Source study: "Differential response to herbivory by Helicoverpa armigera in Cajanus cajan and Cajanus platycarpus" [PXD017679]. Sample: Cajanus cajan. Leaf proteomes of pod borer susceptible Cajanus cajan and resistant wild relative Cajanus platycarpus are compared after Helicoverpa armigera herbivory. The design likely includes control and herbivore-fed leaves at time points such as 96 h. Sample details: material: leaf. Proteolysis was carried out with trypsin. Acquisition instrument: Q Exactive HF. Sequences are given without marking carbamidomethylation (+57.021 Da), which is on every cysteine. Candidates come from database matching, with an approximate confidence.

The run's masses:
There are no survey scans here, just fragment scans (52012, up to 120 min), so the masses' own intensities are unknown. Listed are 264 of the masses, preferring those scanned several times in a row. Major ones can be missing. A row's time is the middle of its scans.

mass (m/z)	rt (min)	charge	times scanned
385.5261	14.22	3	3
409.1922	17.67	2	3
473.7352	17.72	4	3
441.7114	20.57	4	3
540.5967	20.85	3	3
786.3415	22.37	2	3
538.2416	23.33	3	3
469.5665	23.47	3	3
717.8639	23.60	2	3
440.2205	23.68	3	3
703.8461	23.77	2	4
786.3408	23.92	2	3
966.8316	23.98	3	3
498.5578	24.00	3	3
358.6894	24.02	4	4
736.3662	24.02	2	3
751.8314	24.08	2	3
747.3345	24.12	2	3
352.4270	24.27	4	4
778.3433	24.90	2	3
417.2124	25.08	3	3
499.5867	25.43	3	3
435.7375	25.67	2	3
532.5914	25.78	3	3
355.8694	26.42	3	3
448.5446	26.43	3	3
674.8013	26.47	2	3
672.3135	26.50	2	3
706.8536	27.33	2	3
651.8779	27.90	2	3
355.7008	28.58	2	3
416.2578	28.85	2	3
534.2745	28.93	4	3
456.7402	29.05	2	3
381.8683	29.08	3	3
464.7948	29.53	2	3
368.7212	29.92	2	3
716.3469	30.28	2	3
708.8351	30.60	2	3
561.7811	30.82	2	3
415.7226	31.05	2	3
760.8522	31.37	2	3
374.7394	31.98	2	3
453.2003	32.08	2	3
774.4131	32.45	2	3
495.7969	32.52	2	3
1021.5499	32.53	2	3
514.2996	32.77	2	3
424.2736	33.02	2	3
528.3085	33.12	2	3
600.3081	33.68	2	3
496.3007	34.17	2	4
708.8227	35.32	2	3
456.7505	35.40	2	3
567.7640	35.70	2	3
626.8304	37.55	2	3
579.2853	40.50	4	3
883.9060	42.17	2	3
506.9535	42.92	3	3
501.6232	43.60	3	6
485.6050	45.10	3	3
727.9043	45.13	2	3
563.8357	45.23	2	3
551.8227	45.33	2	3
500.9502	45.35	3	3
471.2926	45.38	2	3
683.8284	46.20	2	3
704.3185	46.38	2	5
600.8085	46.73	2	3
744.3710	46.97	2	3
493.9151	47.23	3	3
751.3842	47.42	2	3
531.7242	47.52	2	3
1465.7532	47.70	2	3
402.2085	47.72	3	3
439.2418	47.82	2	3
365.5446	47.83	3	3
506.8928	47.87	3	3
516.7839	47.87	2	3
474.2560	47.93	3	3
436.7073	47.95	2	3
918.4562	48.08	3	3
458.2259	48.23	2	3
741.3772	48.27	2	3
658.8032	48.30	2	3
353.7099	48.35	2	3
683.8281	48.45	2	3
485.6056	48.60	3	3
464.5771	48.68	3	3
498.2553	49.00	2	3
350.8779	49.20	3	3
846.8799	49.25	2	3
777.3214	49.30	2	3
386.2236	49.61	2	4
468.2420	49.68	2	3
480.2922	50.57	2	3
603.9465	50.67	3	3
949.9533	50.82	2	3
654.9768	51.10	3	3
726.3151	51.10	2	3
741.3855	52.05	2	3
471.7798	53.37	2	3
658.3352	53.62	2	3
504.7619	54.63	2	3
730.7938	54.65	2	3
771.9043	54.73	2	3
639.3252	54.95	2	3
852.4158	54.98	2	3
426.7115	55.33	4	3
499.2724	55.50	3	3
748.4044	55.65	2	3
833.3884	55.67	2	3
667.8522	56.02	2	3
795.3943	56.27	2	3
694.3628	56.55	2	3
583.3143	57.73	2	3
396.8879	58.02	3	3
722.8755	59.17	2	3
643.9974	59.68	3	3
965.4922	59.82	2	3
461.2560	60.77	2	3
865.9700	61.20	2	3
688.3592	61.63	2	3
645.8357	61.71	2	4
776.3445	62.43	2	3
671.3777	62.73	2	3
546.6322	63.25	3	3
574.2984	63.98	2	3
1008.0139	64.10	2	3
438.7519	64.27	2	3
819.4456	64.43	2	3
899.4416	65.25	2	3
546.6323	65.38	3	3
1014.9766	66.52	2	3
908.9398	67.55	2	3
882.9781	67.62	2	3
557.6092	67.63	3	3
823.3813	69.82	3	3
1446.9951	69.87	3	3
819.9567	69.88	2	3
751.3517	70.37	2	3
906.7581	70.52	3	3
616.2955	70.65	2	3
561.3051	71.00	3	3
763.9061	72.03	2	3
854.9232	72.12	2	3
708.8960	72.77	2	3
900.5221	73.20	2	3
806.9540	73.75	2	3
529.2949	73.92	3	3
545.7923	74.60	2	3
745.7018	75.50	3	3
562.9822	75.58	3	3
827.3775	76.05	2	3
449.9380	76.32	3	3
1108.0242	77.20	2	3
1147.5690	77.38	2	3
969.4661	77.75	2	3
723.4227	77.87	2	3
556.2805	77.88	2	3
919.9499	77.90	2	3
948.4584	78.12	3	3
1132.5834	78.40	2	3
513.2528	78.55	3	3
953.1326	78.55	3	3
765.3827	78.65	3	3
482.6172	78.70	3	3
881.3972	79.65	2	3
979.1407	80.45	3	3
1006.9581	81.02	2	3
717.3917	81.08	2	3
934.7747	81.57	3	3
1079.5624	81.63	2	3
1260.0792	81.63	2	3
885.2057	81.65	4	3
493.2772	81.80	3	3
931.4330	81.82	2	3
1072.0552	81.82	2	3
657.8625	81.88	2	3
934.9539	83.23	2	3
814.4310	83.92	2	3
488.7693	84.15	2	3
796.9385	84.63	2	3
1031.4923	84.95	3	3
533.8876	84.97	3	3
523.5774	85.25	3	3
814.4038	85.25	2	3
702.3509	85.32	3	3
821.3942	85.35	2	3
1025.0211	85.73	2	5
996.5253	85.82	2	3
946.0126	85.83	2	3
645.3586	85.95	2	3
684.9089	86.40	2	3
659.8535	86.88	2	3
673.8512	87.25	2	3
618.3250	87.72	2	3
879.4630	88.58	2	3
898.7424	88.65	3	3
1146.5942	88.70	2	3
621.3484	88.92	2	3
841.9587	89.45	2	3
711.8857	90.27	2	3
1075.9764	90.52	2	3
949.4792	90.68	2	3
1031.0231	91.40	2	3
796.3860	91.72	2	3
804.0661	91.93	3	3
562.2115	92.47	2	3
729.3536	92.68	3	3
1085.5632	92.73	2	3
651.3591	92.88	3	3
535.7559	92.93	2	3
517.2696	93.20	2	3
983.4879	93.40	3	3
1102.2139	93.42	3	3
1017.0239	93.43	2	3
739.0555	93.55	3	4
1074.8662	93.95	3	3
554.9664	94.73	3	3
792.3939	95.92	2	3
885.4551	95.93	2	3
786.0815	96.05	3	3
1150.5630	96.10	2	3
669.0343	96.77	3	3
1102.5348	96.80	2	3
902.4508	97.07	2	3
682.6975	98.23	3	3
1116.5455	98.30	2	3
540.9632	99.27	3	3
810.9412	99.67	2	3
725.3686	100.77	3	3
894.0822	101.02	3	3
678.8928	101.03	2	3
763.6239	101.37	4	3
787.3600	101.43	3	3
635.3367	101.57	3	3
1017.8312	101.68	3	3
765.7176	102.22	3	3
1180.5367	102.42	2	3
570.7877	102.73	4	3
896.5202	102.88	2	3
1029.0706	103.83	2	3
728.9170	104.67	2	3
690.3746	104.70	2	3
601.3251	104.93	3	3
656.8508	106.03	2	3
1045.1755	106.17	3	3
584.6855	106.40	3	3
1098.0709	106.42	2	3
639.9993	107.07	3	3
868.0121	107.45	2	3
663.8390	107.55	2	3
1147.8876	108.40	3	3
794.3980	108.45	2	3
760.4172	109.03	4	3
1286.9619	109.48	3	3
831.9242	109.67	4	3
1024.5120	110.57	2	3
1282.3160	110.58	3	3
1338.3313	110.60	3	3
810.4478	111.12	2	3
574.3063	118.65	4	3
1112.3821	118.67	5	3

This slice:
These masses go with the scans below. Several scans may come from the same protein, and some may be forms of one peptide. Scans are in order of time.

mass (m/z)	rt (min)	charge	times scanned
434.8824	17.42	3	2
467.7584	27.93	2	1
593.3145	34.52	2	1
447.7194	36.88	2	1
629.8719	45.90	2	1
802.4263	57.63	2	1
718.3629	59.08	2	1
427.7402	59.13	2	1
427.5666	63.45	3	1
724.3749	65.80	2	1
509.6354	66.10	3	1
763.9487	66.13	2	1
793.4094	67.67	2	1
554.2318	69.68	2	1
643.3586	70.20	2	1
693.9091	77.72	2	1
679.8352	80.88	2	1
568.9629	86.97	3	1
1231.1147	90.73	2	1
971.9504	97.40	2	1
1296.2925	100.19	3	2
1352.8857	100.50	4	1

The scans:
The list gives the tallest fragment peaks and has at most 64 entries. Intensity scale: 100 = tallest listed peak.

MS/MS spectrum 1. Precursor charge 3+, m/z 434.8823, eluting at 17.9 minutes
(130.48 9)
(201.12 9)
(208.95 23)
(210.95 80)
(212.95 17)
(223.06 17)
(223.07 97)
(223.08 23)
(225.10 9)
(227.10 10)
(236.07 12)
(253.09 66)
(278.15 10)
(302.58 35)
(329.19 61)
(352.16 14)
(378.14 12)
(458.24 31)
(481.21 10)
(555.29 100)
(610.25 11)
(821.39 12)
Sequence: none found
Seems to contain ions of: DHVEEHPEGPR [z=3] - 253.09: b2 | 329.19: y3 | 352.16: b3 | 458.24: y4 | 481.21: b4 | 555.29: y5 | 610.25: b5 | 821.39: y7

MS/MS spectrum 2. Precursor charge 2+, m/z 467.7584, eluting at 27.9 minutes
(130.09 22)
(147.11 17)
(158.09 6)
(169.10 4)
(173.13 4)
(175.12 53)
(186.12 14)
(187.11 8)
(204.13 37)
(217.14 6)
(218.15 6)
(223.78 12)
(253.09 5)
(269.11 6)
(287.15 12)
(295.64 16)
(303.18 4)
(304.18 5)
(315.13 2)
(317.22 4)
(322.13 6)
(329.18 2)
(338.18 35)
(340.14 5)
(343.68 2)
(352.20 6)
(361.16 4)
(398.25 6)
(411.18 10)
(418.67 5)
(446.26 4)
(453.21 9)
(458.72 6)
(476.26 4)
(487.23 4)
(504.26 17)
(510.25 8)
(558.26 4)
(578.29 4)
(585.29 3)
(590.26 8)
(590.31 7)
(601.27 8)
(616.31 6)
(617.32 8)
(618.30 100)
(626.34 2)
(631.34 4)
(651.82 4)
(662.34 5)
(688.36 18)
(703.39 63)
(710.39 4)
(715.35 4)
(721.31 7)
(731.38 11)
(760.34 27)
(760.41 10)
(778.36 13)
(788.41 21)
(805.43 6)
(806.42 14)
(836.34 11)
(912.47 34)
Sequence: FRAENIGK
P(correct): 99%
Matched peaks: 618.30: b5 | 703.39: a6 | 204.13: y2 | 130.09: y1-NH3 | 788.41: b7 | 147.11: y1 | 504.26: b4 | 186.12: y2-H2O | 287.15: b2-NH3 | 731.38: b6 | 760.41: a7 | 187.11: y2-NH3 | 601.27: b5-NH3 | 304.18: b2 | 631.34: y6 | 317.22: y3 | 476.26: a4 | 487.23: b4-NH3 | 315.13: AEN internal

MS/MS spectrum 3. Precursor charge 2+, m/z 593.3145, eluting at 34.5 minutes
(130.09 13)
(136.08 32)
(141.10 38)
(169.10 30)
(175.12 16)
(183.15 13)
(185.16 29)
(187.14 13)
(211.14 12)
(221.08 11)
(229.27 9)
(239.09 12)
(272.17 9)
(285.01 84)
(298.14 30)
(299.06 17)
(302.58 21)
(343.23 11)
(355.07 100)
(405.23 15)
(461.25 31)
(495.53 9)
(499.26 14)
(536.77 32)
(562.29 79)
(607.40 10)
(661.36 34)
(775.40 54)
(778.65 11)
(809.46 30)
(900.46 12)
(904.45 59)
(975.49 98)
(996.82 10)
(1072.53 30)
Sequence: IPAENVTATNR
P(correct): 99%
Matched peaks: 975.49: y9 | 562.29: y5 | 904.45: y8 | 775.40: y7 | 141.10: PA-CO internal | 661.36: y6 | 536.77: y10(2+) | 461.25: y4 | 1072.53: y10 | 298.14: PAE internal | 169.10: PA internal | 175.12: y1 | 183.15: a2 | 211.14: b2

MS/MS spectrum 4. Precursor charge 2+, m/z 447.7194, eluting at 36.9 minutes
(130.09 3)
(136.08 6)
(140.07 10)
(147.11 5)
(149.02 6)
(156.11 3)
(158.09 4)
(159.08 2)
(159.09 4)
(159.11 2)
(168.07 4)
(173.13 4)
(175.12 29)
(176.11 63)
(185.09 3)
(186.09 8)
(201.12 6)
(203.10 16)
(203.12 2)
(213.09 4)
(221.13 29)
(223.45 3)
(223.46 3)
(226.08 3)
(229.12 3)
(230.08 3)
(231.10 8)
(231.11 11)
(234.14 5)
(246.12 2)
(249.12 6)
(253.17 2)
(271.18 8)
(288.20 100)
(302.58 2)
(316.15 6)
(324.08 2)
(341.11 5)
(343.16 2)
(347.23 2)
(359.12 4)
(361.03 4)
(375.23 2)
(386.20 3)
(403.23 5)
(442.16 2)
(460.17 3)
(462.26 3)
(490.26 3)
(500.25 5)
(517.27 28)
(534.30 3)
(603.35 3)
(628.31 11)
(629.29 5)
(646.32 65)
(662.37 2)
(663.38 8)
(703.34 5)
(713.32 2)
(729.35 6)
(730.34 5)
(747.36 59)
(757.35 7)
Sequence: FTENDLR
P(correct): 99%
Matched peaks: 288.20: y2 | 646.32: y5 | 747.36: y6 | 175.12: y1 | 221.13: a2 | 517.27: y4 | 203.10: TE-CO internal | 231.11: b2-H2O | 628.31: y5-H2O | 231.10: TE internal | 271.18: y2-NH3 | 201.12: DL-CO internal | 249.12: b2 | 729.35: y6-H2O | 341.11: END-H2O internal | 629.29: y5-NH3 | 500.25: y4-NH3 | 403.23: y3 | 730.34: y6-NH3 | 158.09: y1-NH3 | 213.09: TE-H2O internal | 359.12: END internal | 460.17: TEND internal | 386.20: y3-NH3 | 229.12: DL internal | 230.08: ND internal | 343.16: NDL internal

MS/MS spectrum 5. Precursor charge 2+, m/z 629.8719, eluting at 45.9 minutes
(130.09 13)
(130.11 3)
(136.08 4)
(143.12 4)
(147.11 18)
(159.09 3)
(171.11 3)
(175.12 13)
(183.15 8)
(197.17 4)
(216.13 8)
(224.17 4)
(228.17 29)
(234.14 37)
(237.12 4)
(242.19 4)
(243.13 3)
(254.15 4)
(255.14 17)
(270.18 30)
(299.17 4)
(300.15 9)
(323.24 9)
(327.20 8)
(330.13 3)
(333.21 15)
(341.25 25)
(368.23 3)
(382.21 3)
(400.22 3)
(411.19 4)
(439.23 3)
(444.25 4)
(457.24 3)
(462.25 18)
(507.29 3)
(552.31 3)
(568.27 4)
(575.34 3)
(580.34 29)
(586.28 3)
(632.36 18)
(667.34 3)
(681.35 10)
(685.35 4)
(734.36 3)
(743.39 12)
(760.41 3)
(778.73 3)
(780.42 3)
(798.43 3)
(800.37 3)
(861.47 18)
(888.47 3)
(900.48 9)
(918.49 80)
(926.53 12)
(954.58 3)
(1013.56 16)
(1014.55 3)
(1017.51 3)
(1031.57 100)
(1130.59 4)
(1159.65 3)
Sequence: VKLGTQGLEVSK
P(correct): 99%
Matched peaks: 1031.57: y10 | 918.49: y9 | 234.14: y2 | 228.17: b2 | 580.34: y11(2+) | 341.25: b3 | 632.36: y6 | 462.25: y4 | 147.11: y1 | 861.47: y8 | 1013.56: y10-H2O | 333.21: y3 | 130.09: y1-NH3 | 926.53: b9 | 743.39: y7-NH3 | 323.24: b3-H2O | 900.48: y9-H2O | 300.15: GLE internal | 216.13: y2-H2O | 242.19: KL internal | 143.12: LG-CO internal | 299.17: QGL internal | 444.25: y4-H2O | 760.41: y7 | 243.13: LE internal | 575.34: y5 | 1014.55: y10-NH3 | 171.11: LG internal | 507.29: y10-H2O(2+) | 400.22: LGTQ internal

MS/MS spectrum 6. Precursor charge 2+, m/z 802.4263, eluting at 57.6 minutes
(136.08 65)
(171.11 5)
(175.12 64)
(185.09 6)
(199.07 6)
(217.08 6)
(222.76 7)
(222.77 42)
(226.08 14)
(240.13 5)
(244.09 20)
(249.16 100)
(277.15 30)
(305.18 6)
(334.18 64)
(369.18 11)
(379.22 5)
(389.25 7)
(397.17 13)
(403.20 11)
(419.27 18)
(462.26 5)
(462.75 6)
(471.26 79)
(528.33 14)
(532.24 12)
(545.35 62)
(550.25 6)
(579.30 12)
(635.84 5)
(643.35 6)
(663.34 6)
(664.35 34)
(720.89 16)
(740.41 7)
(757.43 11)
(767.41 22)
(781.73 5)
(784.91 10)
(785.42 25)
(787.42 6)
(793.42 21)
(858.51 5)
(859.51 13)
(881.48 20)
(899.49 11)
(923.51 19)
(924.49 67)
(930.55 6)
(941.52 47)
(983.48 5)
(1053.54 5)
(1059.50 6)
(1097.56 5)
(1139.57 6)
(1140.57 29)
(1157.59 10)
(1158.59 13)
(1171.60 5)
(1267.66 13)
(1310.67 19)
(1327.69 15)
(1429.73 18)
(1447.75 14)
Sequence: YIGLSEPSPDTIRR
P(correct): 99%
Matched peaks: 249.16: a2 | 471.26: y8(2+) | 924.49: y8-NH3 | 136.08: immonium Y | 334.18: b3 | 175.12: y1 | 545.35: y4 | 941.52: y8 | 664.35: y12(2+) | 277.15: b2 | 1140.57: y10-NH3 | 793.42: prec-H2O(2+) | 1310.67: y12-NH3 | 923.51: y8-H2O | 1429.73: b13 | 720.89: y13(2+) | 1327.69: y12 | 528.33: y4-NH3 | 397.17: PSPD internal | 1158.59: y10+i | 579.30: y10(2+) | 757.43: y6 | 1157.59: y10 | 740.41: y6-NH3 | 1059.50: b10 | 199.07: SE-H2O internal | 185.09: PS internal | 663.34: b6 | 462.75: y8-NH3(2+) | 1139.57: y10-H2O | 643.35: y5-NH3 | 217.08: SE internal | 462.26: y8-H2O(2+) | 171.11: IG internal | 1053.54: y9-NH3 | 635.84: y11(2+)

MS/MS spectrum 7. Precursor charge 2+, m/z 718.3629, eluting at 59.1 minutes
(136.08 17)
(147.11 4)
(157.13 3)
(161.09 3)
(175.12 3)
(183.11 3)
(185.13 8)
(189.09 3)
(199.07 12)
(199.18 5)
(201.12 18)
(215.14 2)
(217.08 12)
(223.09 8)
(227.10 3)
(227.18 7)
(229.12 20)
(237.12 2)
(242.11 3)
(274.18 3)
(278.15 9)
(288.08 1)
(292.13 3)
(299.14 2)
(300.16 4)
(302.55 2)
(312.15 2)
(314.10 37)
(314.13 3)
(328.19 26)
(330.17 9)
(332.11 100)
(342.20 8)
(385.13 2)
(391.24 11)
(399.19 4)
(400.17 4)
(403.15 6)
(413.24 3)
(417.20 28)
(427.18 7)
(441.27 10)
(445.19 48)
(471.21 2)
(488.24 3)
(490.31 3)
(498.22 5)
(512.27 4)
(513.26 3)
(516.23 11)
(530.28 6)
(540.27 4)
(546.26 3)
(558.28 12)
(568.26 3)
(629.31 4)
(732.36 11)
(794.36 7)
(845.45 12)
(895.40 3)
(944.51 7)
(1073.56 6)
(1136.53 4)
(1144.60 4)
Sequence: GAYAEVLSVQENR
P(correct): 90%
Matched peaks: 136.08: immonium Y | 845.45: y7 | 732.36: y6 | 944.51: y8 | 1073.56: y9 | 1144.60: y10 | 292.13: b3 | 546.26: y4 | 175.12: y1

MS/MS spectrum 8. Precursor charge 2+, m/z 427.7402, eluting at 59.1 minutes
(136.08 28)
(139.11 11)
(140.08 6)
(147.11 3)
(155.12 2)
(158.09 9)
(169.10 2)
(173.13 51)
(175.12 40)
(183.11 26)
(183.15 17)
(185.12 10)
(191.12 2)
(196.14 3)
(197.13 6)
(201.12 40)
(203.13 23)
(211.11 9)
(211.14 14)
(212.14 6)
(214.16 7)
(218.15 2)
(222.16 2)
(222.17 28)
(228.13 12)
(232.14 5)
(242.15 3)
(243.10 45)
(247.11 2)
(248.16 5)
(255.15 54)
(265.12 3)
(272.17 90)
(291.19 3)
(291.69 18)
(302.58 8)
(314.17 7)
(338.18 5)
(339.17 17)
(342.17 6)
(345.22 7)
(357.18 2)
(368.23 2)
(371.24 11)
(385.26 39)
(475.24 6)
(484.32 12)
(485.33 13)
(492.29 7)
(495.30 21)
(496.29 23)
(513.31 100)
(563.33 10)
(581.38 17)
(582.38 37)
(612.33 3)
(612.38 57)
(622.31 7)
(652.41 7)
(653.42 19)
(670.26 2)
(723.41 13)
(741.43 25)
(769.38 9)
Sequence: (+42.01)-AEVQIPR
P(correct): 99%
Matched peaks: 513.31: y4 | 272.17: y2 | 612.38: y5 | 255.15: y2-NH3 | 243.10: b2 | 175.12: y1 | 385.26: y3 | 741.43: y6 | 496.29: y4-NH3 | 495.30: y4-H2O | 183.15: IP-CO internal | 339.17: EVQ-H2O internal | 211.14: IP internal | 723.41: y6-H2O | 228.13: VQ internal | 158.09: y1-NH3 | 214.16: QI-CO internal | 314.17: a3 | 342.17: b3 | 242.15: QI internal | 368.23: y3-NH3 | 357.18: EVQ internal

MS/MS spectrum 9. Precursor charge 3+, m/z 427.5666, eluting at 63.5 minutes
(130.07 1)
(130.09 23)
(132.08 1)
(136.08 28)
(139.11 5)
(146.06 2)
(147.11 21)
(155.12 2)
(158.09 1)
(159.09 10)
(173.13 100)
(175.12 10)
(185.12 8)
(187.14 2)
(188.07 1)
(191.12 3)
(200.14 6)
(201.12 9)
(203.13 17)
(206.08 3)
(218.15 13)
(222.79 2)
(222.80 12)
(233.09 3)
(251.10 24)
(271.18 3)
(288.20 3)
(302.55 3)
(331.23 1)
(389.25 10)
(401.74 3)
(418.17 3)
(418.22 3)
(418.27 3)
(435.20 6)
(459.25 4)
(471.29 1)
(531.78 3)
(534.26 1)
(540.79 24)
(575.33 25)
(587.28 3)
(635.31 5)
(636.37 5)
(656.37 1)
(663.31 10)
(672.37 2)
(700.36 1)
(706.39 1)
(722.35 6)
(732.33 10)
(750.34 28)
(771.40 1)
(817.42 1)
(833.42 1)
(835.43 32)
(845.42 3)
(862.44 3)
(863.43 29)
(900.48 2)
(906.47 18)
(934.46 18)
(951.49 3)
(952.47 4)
Sequence: SIYDRVESLAK
P(correct): 99%
Matched peaks: 173.13: a2 | 835.43: a7 | 863.43: b7 | 136.08: immonium Y | 540.79: y9(2+) | 130.09: y1-NH3 | 147.11: y1 | 218.15: y2 | 201.12: b2 | 435.20: YDR internal | 200.14: y2-H2O | 635.31: b5 | 459.25: y8(2+) | 401.74: y7(2+) | 845.42: b7-H2O | 418.27: y4 | 531.78: y9-H2O(2+) | 900.48: y8-NH3 | 331.23: y3 | 534.26: YDRV internal

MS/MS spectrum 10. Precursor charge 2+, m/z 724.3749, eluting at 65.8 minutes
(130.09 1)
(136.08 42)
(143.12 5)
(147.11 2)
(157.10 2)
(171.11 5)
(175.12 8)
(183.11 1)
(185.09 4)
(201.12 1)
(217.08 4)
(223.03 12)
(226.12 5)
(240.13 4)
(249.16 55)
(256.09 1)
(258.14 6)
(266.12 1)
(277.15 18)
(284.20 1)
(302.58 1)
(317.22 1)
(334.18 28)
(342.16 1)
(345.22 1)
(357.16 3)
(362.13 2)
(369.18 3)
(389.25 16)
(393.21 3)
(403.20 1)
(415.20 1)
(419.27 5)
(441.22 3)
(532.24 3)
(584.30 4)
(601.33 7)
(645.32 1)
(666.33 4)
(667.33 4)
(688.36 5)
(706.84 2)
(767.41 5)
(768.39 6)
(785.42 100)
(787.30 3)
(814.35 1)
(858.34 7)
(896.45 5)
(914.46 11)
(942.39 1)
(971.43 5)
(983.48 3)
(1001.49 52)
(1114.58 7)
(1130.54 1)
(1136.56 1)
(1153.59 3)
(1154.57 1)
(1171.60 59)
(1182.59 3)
Against scan 6, the neutral mass is about 156.10 Da lighter. Recurring here: scan 6's b2, b3 and y1. Moved by the same mass, divided by the ion's charge: scan 6's y4 to 389.25 (y3 here), y6 to 601.33 (y5 here), y8 to 785.42 (y7 here), y8(2+) to 393.21 (y7(2+) here), y10 to 1001.49 (y9 here).
Sequence: YIGLSEPSPDTIR
P(correct): 99%
Matched peaks: 785.42: y7 | 1171.60: y11 | 249.16: a2 | 1001.49: y9 | 136.08: immonium Y | 334.18: b3 | 277.15: b2 | 389.25: y3 | 914.46: y8 | 175.12: y1 | 1114.58: y10 | 601.33: y5 | 768.39: y7-NH3 | 258.14: GLS internal | 688.36: y6 | 171.11: IG internal | 767.41: y7-H2O | 143.12: IG-CO internal | 896.45: y8-H2O | 240.13: GLS-H2O internal | 185.09: PS internal | 584.30: y5-NH3 | 217.08: SE internal | 393.21: y7(2+) | 983.48: y9-H2O | 1153.59: y11-H2O | 157.10: PS-CO internal | 201.12: LS internal | 183.11: LS-H2O internal | 1154.57: y11-NH3 | 284.20: IGL internal | 645.32: b6-H2O
Apparently also in the isolation window: FGHNEIDEPSFTQPQMYK [z=3] - 147.11: y1 | 342.16: b3 | 441.22: y3 | 666.33: y5 | 942.39: b8

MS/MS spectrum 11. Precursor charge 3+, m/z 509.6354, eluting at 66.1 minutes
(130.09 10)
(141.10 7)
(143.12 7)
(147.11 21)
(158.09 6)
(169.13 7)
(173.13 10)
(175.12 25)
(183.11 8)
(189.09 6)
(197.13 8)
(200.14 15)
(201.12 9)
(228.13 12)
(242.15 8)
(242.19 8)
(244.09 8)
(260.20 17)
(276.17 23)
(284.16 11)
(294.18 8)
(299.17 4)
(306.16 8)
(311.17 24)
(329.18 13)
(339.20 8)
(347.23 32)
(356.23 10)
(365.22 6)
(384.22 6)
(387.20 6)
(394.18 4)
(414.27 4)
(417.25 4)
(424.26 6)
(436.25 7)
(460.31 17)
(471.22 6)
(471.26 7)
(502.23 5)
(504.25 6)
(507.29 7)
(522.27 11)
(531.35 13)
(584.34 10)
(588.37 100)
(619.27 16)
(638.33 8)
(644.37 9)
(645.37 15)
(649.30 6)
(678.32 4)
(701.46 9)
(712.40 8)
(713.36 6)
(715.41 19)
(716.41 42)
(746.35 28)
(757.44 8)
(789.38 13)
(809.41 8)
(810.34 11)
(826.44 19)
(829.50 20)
Sequence: IKNLDQNIGALSLK
P(correct): 99%
Matched peaks: 588.37: y6 | 347.23: y3 | 147.11: y1 | 826.44: b7 | 260.20: y2 | 460.31: y4 | 531.35: y5 | 329.18: GALS internal | 284.16: b5-NH3(2+) | 584.34: b5 | 130.09: y1-NH3 | 356.23: b3 | 701.46: y7 | 242.19: b2 | 809.41: b7-NH3 | 712.40: b6 | 242.15: IGA internal | 339.20: b3-NH3 | 471.26: KNLD internal | 471.22: NLDQ internal

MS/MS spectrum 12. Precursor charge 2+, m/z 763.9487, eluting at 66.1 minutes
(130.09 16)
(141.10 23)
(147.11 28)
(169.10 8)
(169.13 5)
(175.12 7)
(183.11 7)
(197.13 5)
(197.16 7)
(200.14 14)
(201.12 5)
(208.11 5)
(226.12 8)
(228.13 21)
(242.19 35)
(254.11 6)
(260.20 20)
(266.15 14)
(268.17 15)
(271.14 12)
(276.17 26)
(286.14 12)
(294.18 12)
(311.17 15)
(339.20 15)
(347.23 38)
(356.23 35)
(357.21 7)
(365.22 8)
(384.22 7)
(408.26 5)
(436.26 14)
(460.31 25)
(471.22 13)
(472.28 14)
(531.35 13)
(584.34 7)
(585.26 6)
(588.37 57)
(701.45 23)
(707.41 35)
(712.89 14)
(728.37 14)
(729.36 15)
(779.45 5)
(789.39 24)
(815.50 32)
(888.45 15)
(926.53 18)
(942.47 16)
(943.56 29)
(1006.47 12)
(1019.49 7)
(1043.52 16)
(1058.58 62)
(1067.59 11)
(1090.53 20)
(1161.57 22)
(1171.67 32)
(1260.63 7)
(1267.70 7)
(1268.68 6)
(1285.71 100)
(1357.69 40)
The same neutral mass as scan 11, at another charge and at about the same time. Recurring here: that scan's b5, y1, y2, y3, y4, y5, y6 and y7.
Sequence: IKNLDQNIGALSLK
P(correct): 99%
Matched peaks: 1285.71: y12 | 1058.58: y10 | 588.37: y6 | 347.23: y3 | 356.23: b3 | 242.19: b2 | 707.41: y13(2+) | 815.50: y8 | 1171.67: y11 | 943.56: y9 | 147.11: y1 | 460.31: y4 | 701.45: y7 | 228.13: NL internal | 260.20: y2 | 926.53: y9-NH3 | 130.09: y1-NH3 | 339.20: b3-NH3 | 200.14: NL-CO internal | 472.28: y9(2+) | 531.35: y5 | 471.22: NLDQ internal | 1067.59: b10 | 584.34: b5 | 183.11: LS-H2O internal | 1267.70: b12 | 1268.68: y12-NH3 | 201.12: LS internal

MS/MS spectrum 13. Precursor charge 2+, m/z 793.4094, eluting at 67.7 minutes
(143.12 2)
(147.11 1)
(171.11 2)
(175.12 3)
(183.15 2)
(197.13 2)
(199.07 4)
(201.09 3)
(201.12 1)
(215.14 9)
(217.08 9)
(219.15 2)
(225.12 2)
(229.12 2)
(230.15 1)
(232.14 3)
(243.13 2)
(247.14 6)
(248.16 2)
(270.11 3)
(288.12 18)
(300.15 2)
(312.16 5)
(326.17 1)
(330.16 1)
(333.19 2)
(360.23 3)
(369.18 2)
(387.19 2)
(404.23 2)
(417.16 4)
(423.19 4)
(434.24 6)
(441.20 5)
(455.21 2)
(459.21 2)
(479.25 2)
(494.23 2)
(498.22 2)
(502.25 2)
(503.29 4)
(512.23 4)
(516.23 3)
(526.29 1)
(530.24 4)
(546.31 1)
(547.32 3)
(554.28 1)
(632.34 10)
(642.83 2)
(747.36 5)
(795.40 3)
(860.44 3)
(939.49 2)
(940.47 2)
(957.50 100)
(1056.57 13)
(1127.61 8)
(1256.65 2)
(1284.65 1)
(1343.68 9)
Sequence: EISEAVPIDEVAGTR
P(correct): 99%
Matched peaks: 957.50: y9 | 288.12: SEA internal | 1056.57: y10 | 632.34: y6 | 215.14: a2 | 217.08: SE internal | 1343.68: y13 | 1127.61: y11 | 312.16: b3-H2O | 441.20: b4-H2O | 747.36: y7 | 199.07: SE-H2O internal | 530.24: b5 | 503.29: y5 | 512.23: b5-H2O | 201.09: EA internal | 860.44: y8 | 175.12: y1 | 270.11: SEA-H2O internal | 1256.65: y12 | 455.21: PIDE internal | 387.19: SEAV internal | 479.25: y9(2+) | 197.13: VP internal | 940.47: y9-NH3 | 404.23: y4 | 243.13: b2 | 459.21: b4 | 300.15: EAV internal | 229.12: ID internal | 502.25: a5 | 333.19: y3 | 225.12: b2-H2O | 143.12: AV-CO internal | 939.49: y9-H2O | 171.11: AV internal | 554.28: PIDEV internal | 201.12: IS internal | 326.17: PID internal | 330.16: b3

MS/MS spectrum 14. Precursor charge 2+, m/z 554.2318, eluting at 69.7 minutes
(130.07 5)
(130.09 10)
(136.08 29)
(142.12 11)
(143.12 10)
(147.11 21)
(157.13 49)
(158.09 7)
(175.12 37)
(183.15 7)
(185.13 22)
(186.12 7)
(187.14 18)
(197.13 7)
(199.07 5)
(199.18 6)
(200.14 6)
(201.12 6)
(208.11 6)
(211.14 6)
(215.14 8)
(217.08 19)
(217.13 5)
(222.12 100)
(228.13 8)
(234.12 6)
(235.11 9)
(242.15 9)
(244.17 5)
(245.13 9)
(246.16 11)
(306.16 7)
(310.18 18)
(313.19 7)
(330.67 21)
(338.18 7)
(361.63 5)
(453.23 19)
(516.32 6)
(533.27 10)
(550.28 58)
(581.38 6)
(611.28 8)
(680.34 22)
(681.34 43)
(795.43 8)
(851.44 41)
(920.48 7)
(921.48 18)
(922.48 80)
Sequence: no reliable match

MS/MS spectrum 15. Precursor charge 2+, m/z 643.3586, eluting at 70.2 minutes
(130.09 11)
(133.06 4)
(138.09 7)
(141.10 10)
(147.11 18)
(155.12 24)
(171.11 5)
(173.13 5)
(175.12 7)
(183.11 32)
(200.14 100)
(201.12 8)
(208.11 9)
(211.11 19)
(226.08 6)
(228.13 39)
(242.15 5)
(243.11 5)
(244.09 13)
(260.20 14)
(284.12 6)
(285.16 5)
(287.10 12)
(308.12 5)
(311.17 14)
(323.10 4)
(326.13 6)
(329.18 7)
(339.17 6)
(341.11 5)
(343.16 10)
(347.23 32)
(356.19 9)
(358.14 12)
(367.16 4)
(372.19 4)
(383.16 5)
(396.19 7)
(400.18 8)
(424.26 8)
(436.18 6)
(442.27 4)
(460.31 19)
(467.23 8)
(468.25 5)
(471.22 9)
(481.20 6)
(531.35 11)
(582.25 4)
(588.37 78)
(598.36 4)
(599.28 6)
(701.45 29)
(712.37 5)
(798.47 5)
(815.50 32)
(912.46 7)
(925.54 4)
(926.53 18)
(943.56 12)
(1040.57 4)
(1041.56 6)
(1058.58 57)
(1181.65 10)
Relative to scan 12, this peptide measures about 241.18 Da lighter. The peaks in common include that scan's y3, y4, y5, y6, y7, y8, y9 and y10. Shifted by that mass: that scan's b5 to 343.16 (b3 here).
Sequence: NLDQNIGALSLK
P(correct): 99%
Matched peaks: 200.14: a2 | 588.37: y6 | 1058.58: y10 | 228.13: b2 | 183.11: LS-H2O internal | 347.23: y3 | 815.50: y8 | 701.45: y7 | 211.11: b2-NH3 | 460.31: y4 | 147.11: y1 | 926.53: y9-NH3 | 260.20: y2 | 244.09: DQ internal | 943.56: y9 | 358.14: DQN internal | 531.35: y5 | 130.09: y1-NH3 | 343.16: b3 | 471.22: b4 | 356.19: QNI internal | 201.12: LS internal | 329.18: GALS internal | 1041.56: y10-NH3 | 326.13: b3-NH3 | 242.15: IGA internal | 243.11: QN internal | 285.16: NIG internal | 171.11: IG internal | 798.47: y8-NH3 | 173.13: LS-CO internal | 925.54: y9-H2O | 1040.57: y10-H2O

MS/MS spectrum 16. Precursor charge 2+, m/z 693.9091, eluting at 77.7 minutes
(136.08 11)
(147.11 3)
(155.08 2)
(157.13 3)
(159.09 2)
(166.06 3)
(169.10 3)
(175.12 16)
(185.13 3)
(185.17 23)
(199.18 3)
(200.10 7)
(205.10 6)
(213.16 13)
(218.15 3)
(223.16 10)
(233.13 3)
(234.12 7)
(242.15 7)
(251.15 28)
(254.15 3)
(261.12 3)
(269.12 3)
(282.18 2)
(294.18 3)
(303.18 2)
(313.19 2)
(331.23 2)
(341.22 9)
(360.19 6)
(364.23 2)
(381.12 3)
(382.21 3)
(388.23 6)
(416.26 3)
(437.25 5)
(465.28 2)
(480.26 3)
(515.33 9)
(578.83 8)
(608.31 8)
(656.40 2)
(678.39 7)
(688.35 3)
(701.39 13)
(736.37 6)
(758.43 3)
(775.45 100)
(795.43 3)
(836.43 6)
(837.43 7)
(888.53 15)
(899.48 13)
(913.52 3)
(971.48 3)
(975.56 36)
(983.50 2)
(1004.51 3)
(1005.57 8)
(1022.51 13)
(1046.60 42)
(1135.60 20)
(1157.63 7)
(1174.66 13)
Sequence: VLQASLPYVIQR
P(correct): 99%
Matched peaks: 775.45: y6 | 1046.60: y9 | 975.56: y8 | 185.17: a2 | 175.12: y1 | 888.53: y7 | 1174.66: y10 | 213.16: b2 | 136.08: immonium Y | 341.22: b3 | 515.33: y4 | 578.83: y10-H2O(2+) | 200.10: QA internal | 242.15: LQ internal | 678.39: y5 | 1157.63: y10-NH3 | 360.19: PYV internal | 388.23: y6(2+) | 758.43: y6-NH3 | 416.26: y3 | 233.13: PY-CO internal | 261.12: PY internal | 313.19: LQA internal | 303.18: y2
Apparently also in the isolation window: LHIEELVDVYR [z=2] - 251.15: b2 | 364.23: b3 | 437.25: y3 | 1022.51: y8 | 1135.60: y9

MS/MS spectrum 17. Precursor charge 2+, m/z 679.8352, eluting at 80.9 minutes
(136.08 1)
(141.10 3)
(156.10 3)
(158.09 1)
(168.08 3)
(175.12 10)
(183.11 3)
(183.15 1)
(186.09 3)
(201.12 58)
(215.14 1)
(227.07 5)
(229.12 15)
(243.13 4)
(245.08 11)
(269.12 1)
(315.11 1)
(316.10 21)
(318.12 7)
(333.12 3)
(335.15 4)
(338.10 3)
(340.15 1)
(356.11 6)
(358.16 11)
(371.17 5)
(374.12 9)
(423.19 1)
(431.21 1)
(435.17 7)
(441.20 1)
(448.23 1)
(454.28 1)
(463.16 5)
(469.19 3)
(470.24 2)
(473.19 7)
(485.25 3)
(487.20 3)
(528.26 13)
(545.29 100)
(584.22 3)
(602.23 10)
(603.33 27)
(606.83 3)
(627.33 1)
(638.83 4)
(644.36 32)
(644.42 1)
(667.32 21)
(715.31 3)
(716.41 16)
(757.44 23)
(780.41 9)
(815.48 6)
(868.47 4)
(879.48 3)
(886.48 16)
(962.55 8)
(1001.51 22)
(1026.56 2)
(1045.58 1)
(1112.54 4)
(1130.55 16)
Sequence: DIEDELVPLCR
P(correct): 65%
Other contenders: DIEDEIVPLCR 30%
Matched peaks, taking the likeliest candidate: 545.29: y4 | 201.12: a2 | 644.36: y5 | 757.44: y6 | 1001.51: y8 | 886.48: y7 | 1130.55: y9 | 229.12: b2 | 528.26: y4-NH3 | 358.16: b3 | 245.08: ED internal | 175.12: y1 | 602.23: b5 | 374.12: EDE internal | 473.19: b4 | 318.12: y2-NH3 | 356.11: EDE-H2O internal | 227.07: ED-H2O internal | 371.17: PLC internal | 243.13: IE internal | 335.15: y2 | 1112.54: y9-H2O | 868.47: y7-H2O | 584.22: b5-H2O | 487.20: IEDE internal | 715.31: b6 | 470.24: VPLC internal | 340.15: b3-H2O | 215.14: IE-CO internal | 448.23: y3 | 158.09: y1-NH3 | 431.21: y3-NH3 | 627.33: y5-NH3

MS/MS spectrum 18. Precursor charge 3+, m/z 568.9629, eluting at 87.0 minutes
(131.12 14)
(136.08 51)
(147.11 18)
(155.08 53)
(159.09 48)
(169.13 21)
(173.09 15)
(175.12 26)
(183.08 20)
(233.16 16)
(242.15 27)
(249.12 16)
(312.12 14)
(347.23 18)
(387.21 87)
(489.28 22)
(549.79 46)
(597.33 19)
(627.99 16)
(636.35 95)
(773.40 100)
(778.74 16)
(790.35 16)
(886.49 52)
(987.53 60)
Sequence: EAEFLQTLHFNSLR
P(correct): 90%
Matched peaks: 773.40: y6 | 636.35: y5 | 387.21: y6(2+) | 987.53: y8 | 886.49: y7 | 549.79: y9-NH3(2+) | 242.15: LQ internal | 175.12: y1 | 489.28: y4 | 183.08: b2-H2O | 173.09: a2 | 312.12: b3-H2O

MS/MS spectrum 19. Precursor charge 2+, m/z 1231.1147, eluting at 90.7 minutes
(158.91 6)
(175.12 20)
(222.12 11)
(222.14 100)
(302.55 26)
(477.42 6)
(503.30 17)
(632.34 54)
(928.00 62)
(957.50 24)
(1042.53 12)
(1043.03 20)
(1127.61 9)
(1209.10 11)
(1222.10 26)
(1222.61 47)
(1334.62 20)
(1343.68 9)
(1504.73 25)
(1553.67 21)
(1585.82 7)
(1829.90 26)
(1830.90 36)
Relative to scan 13, the neutral mass is about 875.41 Da heavier. Shared peaks include that scan's y1, y5, y6, y9, y11 and y13. Shifted by that mass: scan 13's b4 to 1334.62 (b11 here).
Sequence: FTENDLREISEAVPIDEVAGTR
P(correct): 90%
Matched peaks: 928.00: y17(2+) | 632.34: y6 | 1222.61: prec-NH3(2+) | 1830.90: b16+i | 1222.10: prec-H2O(2+) | 1829.90: b16 | 1504.73: b13 | 957.50: y9 | 1043.03: y19(2+)+i | 175.12: y1 | 1334.62: b11 | 503.30: y5 | 1042.53: y19(2+) | 1343.68: y13 | 1127.61: y11 | 1585.82: y15

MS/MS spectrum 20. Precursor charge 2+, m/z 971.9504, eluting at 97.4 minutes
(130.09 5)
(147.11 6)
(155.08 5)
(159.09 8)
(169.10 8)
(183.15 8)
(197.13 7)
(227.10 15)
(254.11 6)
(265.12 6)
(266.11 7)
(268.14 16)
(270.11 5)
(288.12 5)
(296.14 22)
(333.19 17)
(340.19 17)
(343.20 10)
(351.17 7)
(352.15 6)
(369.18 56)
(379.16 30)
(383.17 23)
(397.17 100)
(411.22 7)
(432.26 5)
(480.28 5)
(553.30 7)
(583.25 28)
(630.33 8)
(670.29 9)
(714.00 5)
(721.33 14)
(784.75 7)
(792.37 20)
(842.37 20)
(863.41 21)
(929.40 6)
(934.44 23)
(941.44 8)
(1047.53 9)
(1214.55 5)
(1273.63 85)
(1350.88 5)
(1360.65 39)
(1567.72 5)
Sequence: no confident match

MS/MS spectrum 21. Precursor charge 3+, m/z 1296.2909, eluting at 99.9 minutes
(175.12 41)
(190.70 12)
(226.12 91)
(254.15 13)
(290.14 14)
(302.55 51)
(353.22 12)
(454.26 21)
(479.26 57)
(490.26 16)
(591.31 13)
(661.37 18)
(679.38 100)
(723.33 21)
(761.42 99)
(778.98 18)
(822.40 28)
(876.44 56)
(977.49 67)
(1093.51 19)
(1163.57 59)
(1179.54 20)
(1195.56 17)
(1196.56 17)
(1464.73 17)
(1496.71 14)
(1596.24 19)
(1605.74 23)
Sequence: unknown

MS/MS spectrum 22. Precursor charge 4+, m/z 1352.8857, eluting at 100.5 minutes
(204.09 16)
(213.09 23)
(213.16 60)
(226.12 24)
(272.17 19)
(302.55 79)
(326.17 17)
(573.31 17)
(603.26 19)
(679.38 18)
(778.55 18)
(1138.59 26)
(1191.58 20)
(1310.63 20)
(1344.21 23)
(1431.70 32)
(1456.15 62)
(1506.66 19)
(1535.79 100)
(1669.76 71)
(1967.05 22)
Sequence: unknown

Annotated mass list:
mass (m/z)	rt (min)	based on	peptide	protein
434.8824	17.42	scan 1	unassigned	-
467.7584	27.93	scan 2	FRAENIGK	Auxin-induced protein PCNT115 family (A0A151TXN4)
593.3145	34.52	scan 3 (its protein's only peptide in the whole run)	IPAENVTATNR	Histone deacetylation protein Rxt3 (A0A151QWG2) (rests on one peptide)
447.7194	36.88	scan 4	FTENDLR	Auxin-induced protein PCNT115 family (A0A151TXN4)
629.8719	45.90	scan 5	VKLGTQGLEVSK	a variant or close relative of Auxin-induced protein PCNT115 family (A0A151TXN4)
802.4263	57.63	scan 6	YIGLSEPSPDTIRR	Auxin-induced protein PCNT115 family (A0A151TXN4)
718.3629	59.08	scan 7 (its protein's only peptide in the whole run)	GAYAEVLSVQENR	Nephrocystin-3 (A0A151R4T5) (rests on one peptide)
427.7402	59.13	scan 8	(+42.01)-AEVQIPR	Auxin-induced protein PCNT115 family (A0A151TXN4)
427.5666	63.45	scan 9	SIYDRVESLAK	Auxin-induced protein PCNT115 family (A0A151TXN4)
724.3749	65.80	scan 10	YIGLSEPSPDTIR	Auxin-induced protein PCNT115 family (A0A151TXN4)
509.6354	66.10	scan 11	IKNLDQNIGALSLK	Auxin-induced protein PCNT115 family (A0A151TXN4)
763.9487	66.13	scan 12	IKNLDQNIGALSLK	Auxin-induced protein PCNT115 family (A0A151TXN4)
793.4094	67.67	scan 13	EISEAVPIDEVAGTR	Auxin-induced protein PCNT115 family (A0A151TXN4)
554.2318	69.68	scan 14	unassigned	-
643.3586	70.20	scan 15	NLDQNIGALSLK	Auxin-induced protein PCNT115 family (A0A151TXN4)
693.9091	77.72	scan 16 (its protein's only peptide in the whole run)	VLQASLPYVIQR	Ubiquinone biosynthesis protein (A0A151SSP8) (rests on one peptide)
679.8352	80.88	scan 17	DIEDELVPLCR (I or L uncertain)	Auxin-induced protein PCNT115 family (A0A151TXN4)
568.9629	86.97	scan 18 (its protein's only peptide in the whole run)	EAEFLQTLHFNSLR	sulfate adenylyltransferase (A0A151U6V5) (rests on one peptide)
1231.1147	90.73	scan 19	FTENDLREISEAVPIDEVAGTR	Auxin-induced protein PCNT115 family (A0A151TXN4)
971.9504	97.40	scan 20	unassigned	-
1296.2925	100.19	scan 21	unassigned	-
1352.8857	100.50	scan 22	unassigned	-

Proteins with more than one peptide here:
- Scans 2, 4, 5, 6, 8, 9, 10, 11, 12, 13, 15, 17 and 19: 12 peptides of Auxin-induced protein PCNT115 family (KK1_011054, A0A151TXN4) or of its close relatives.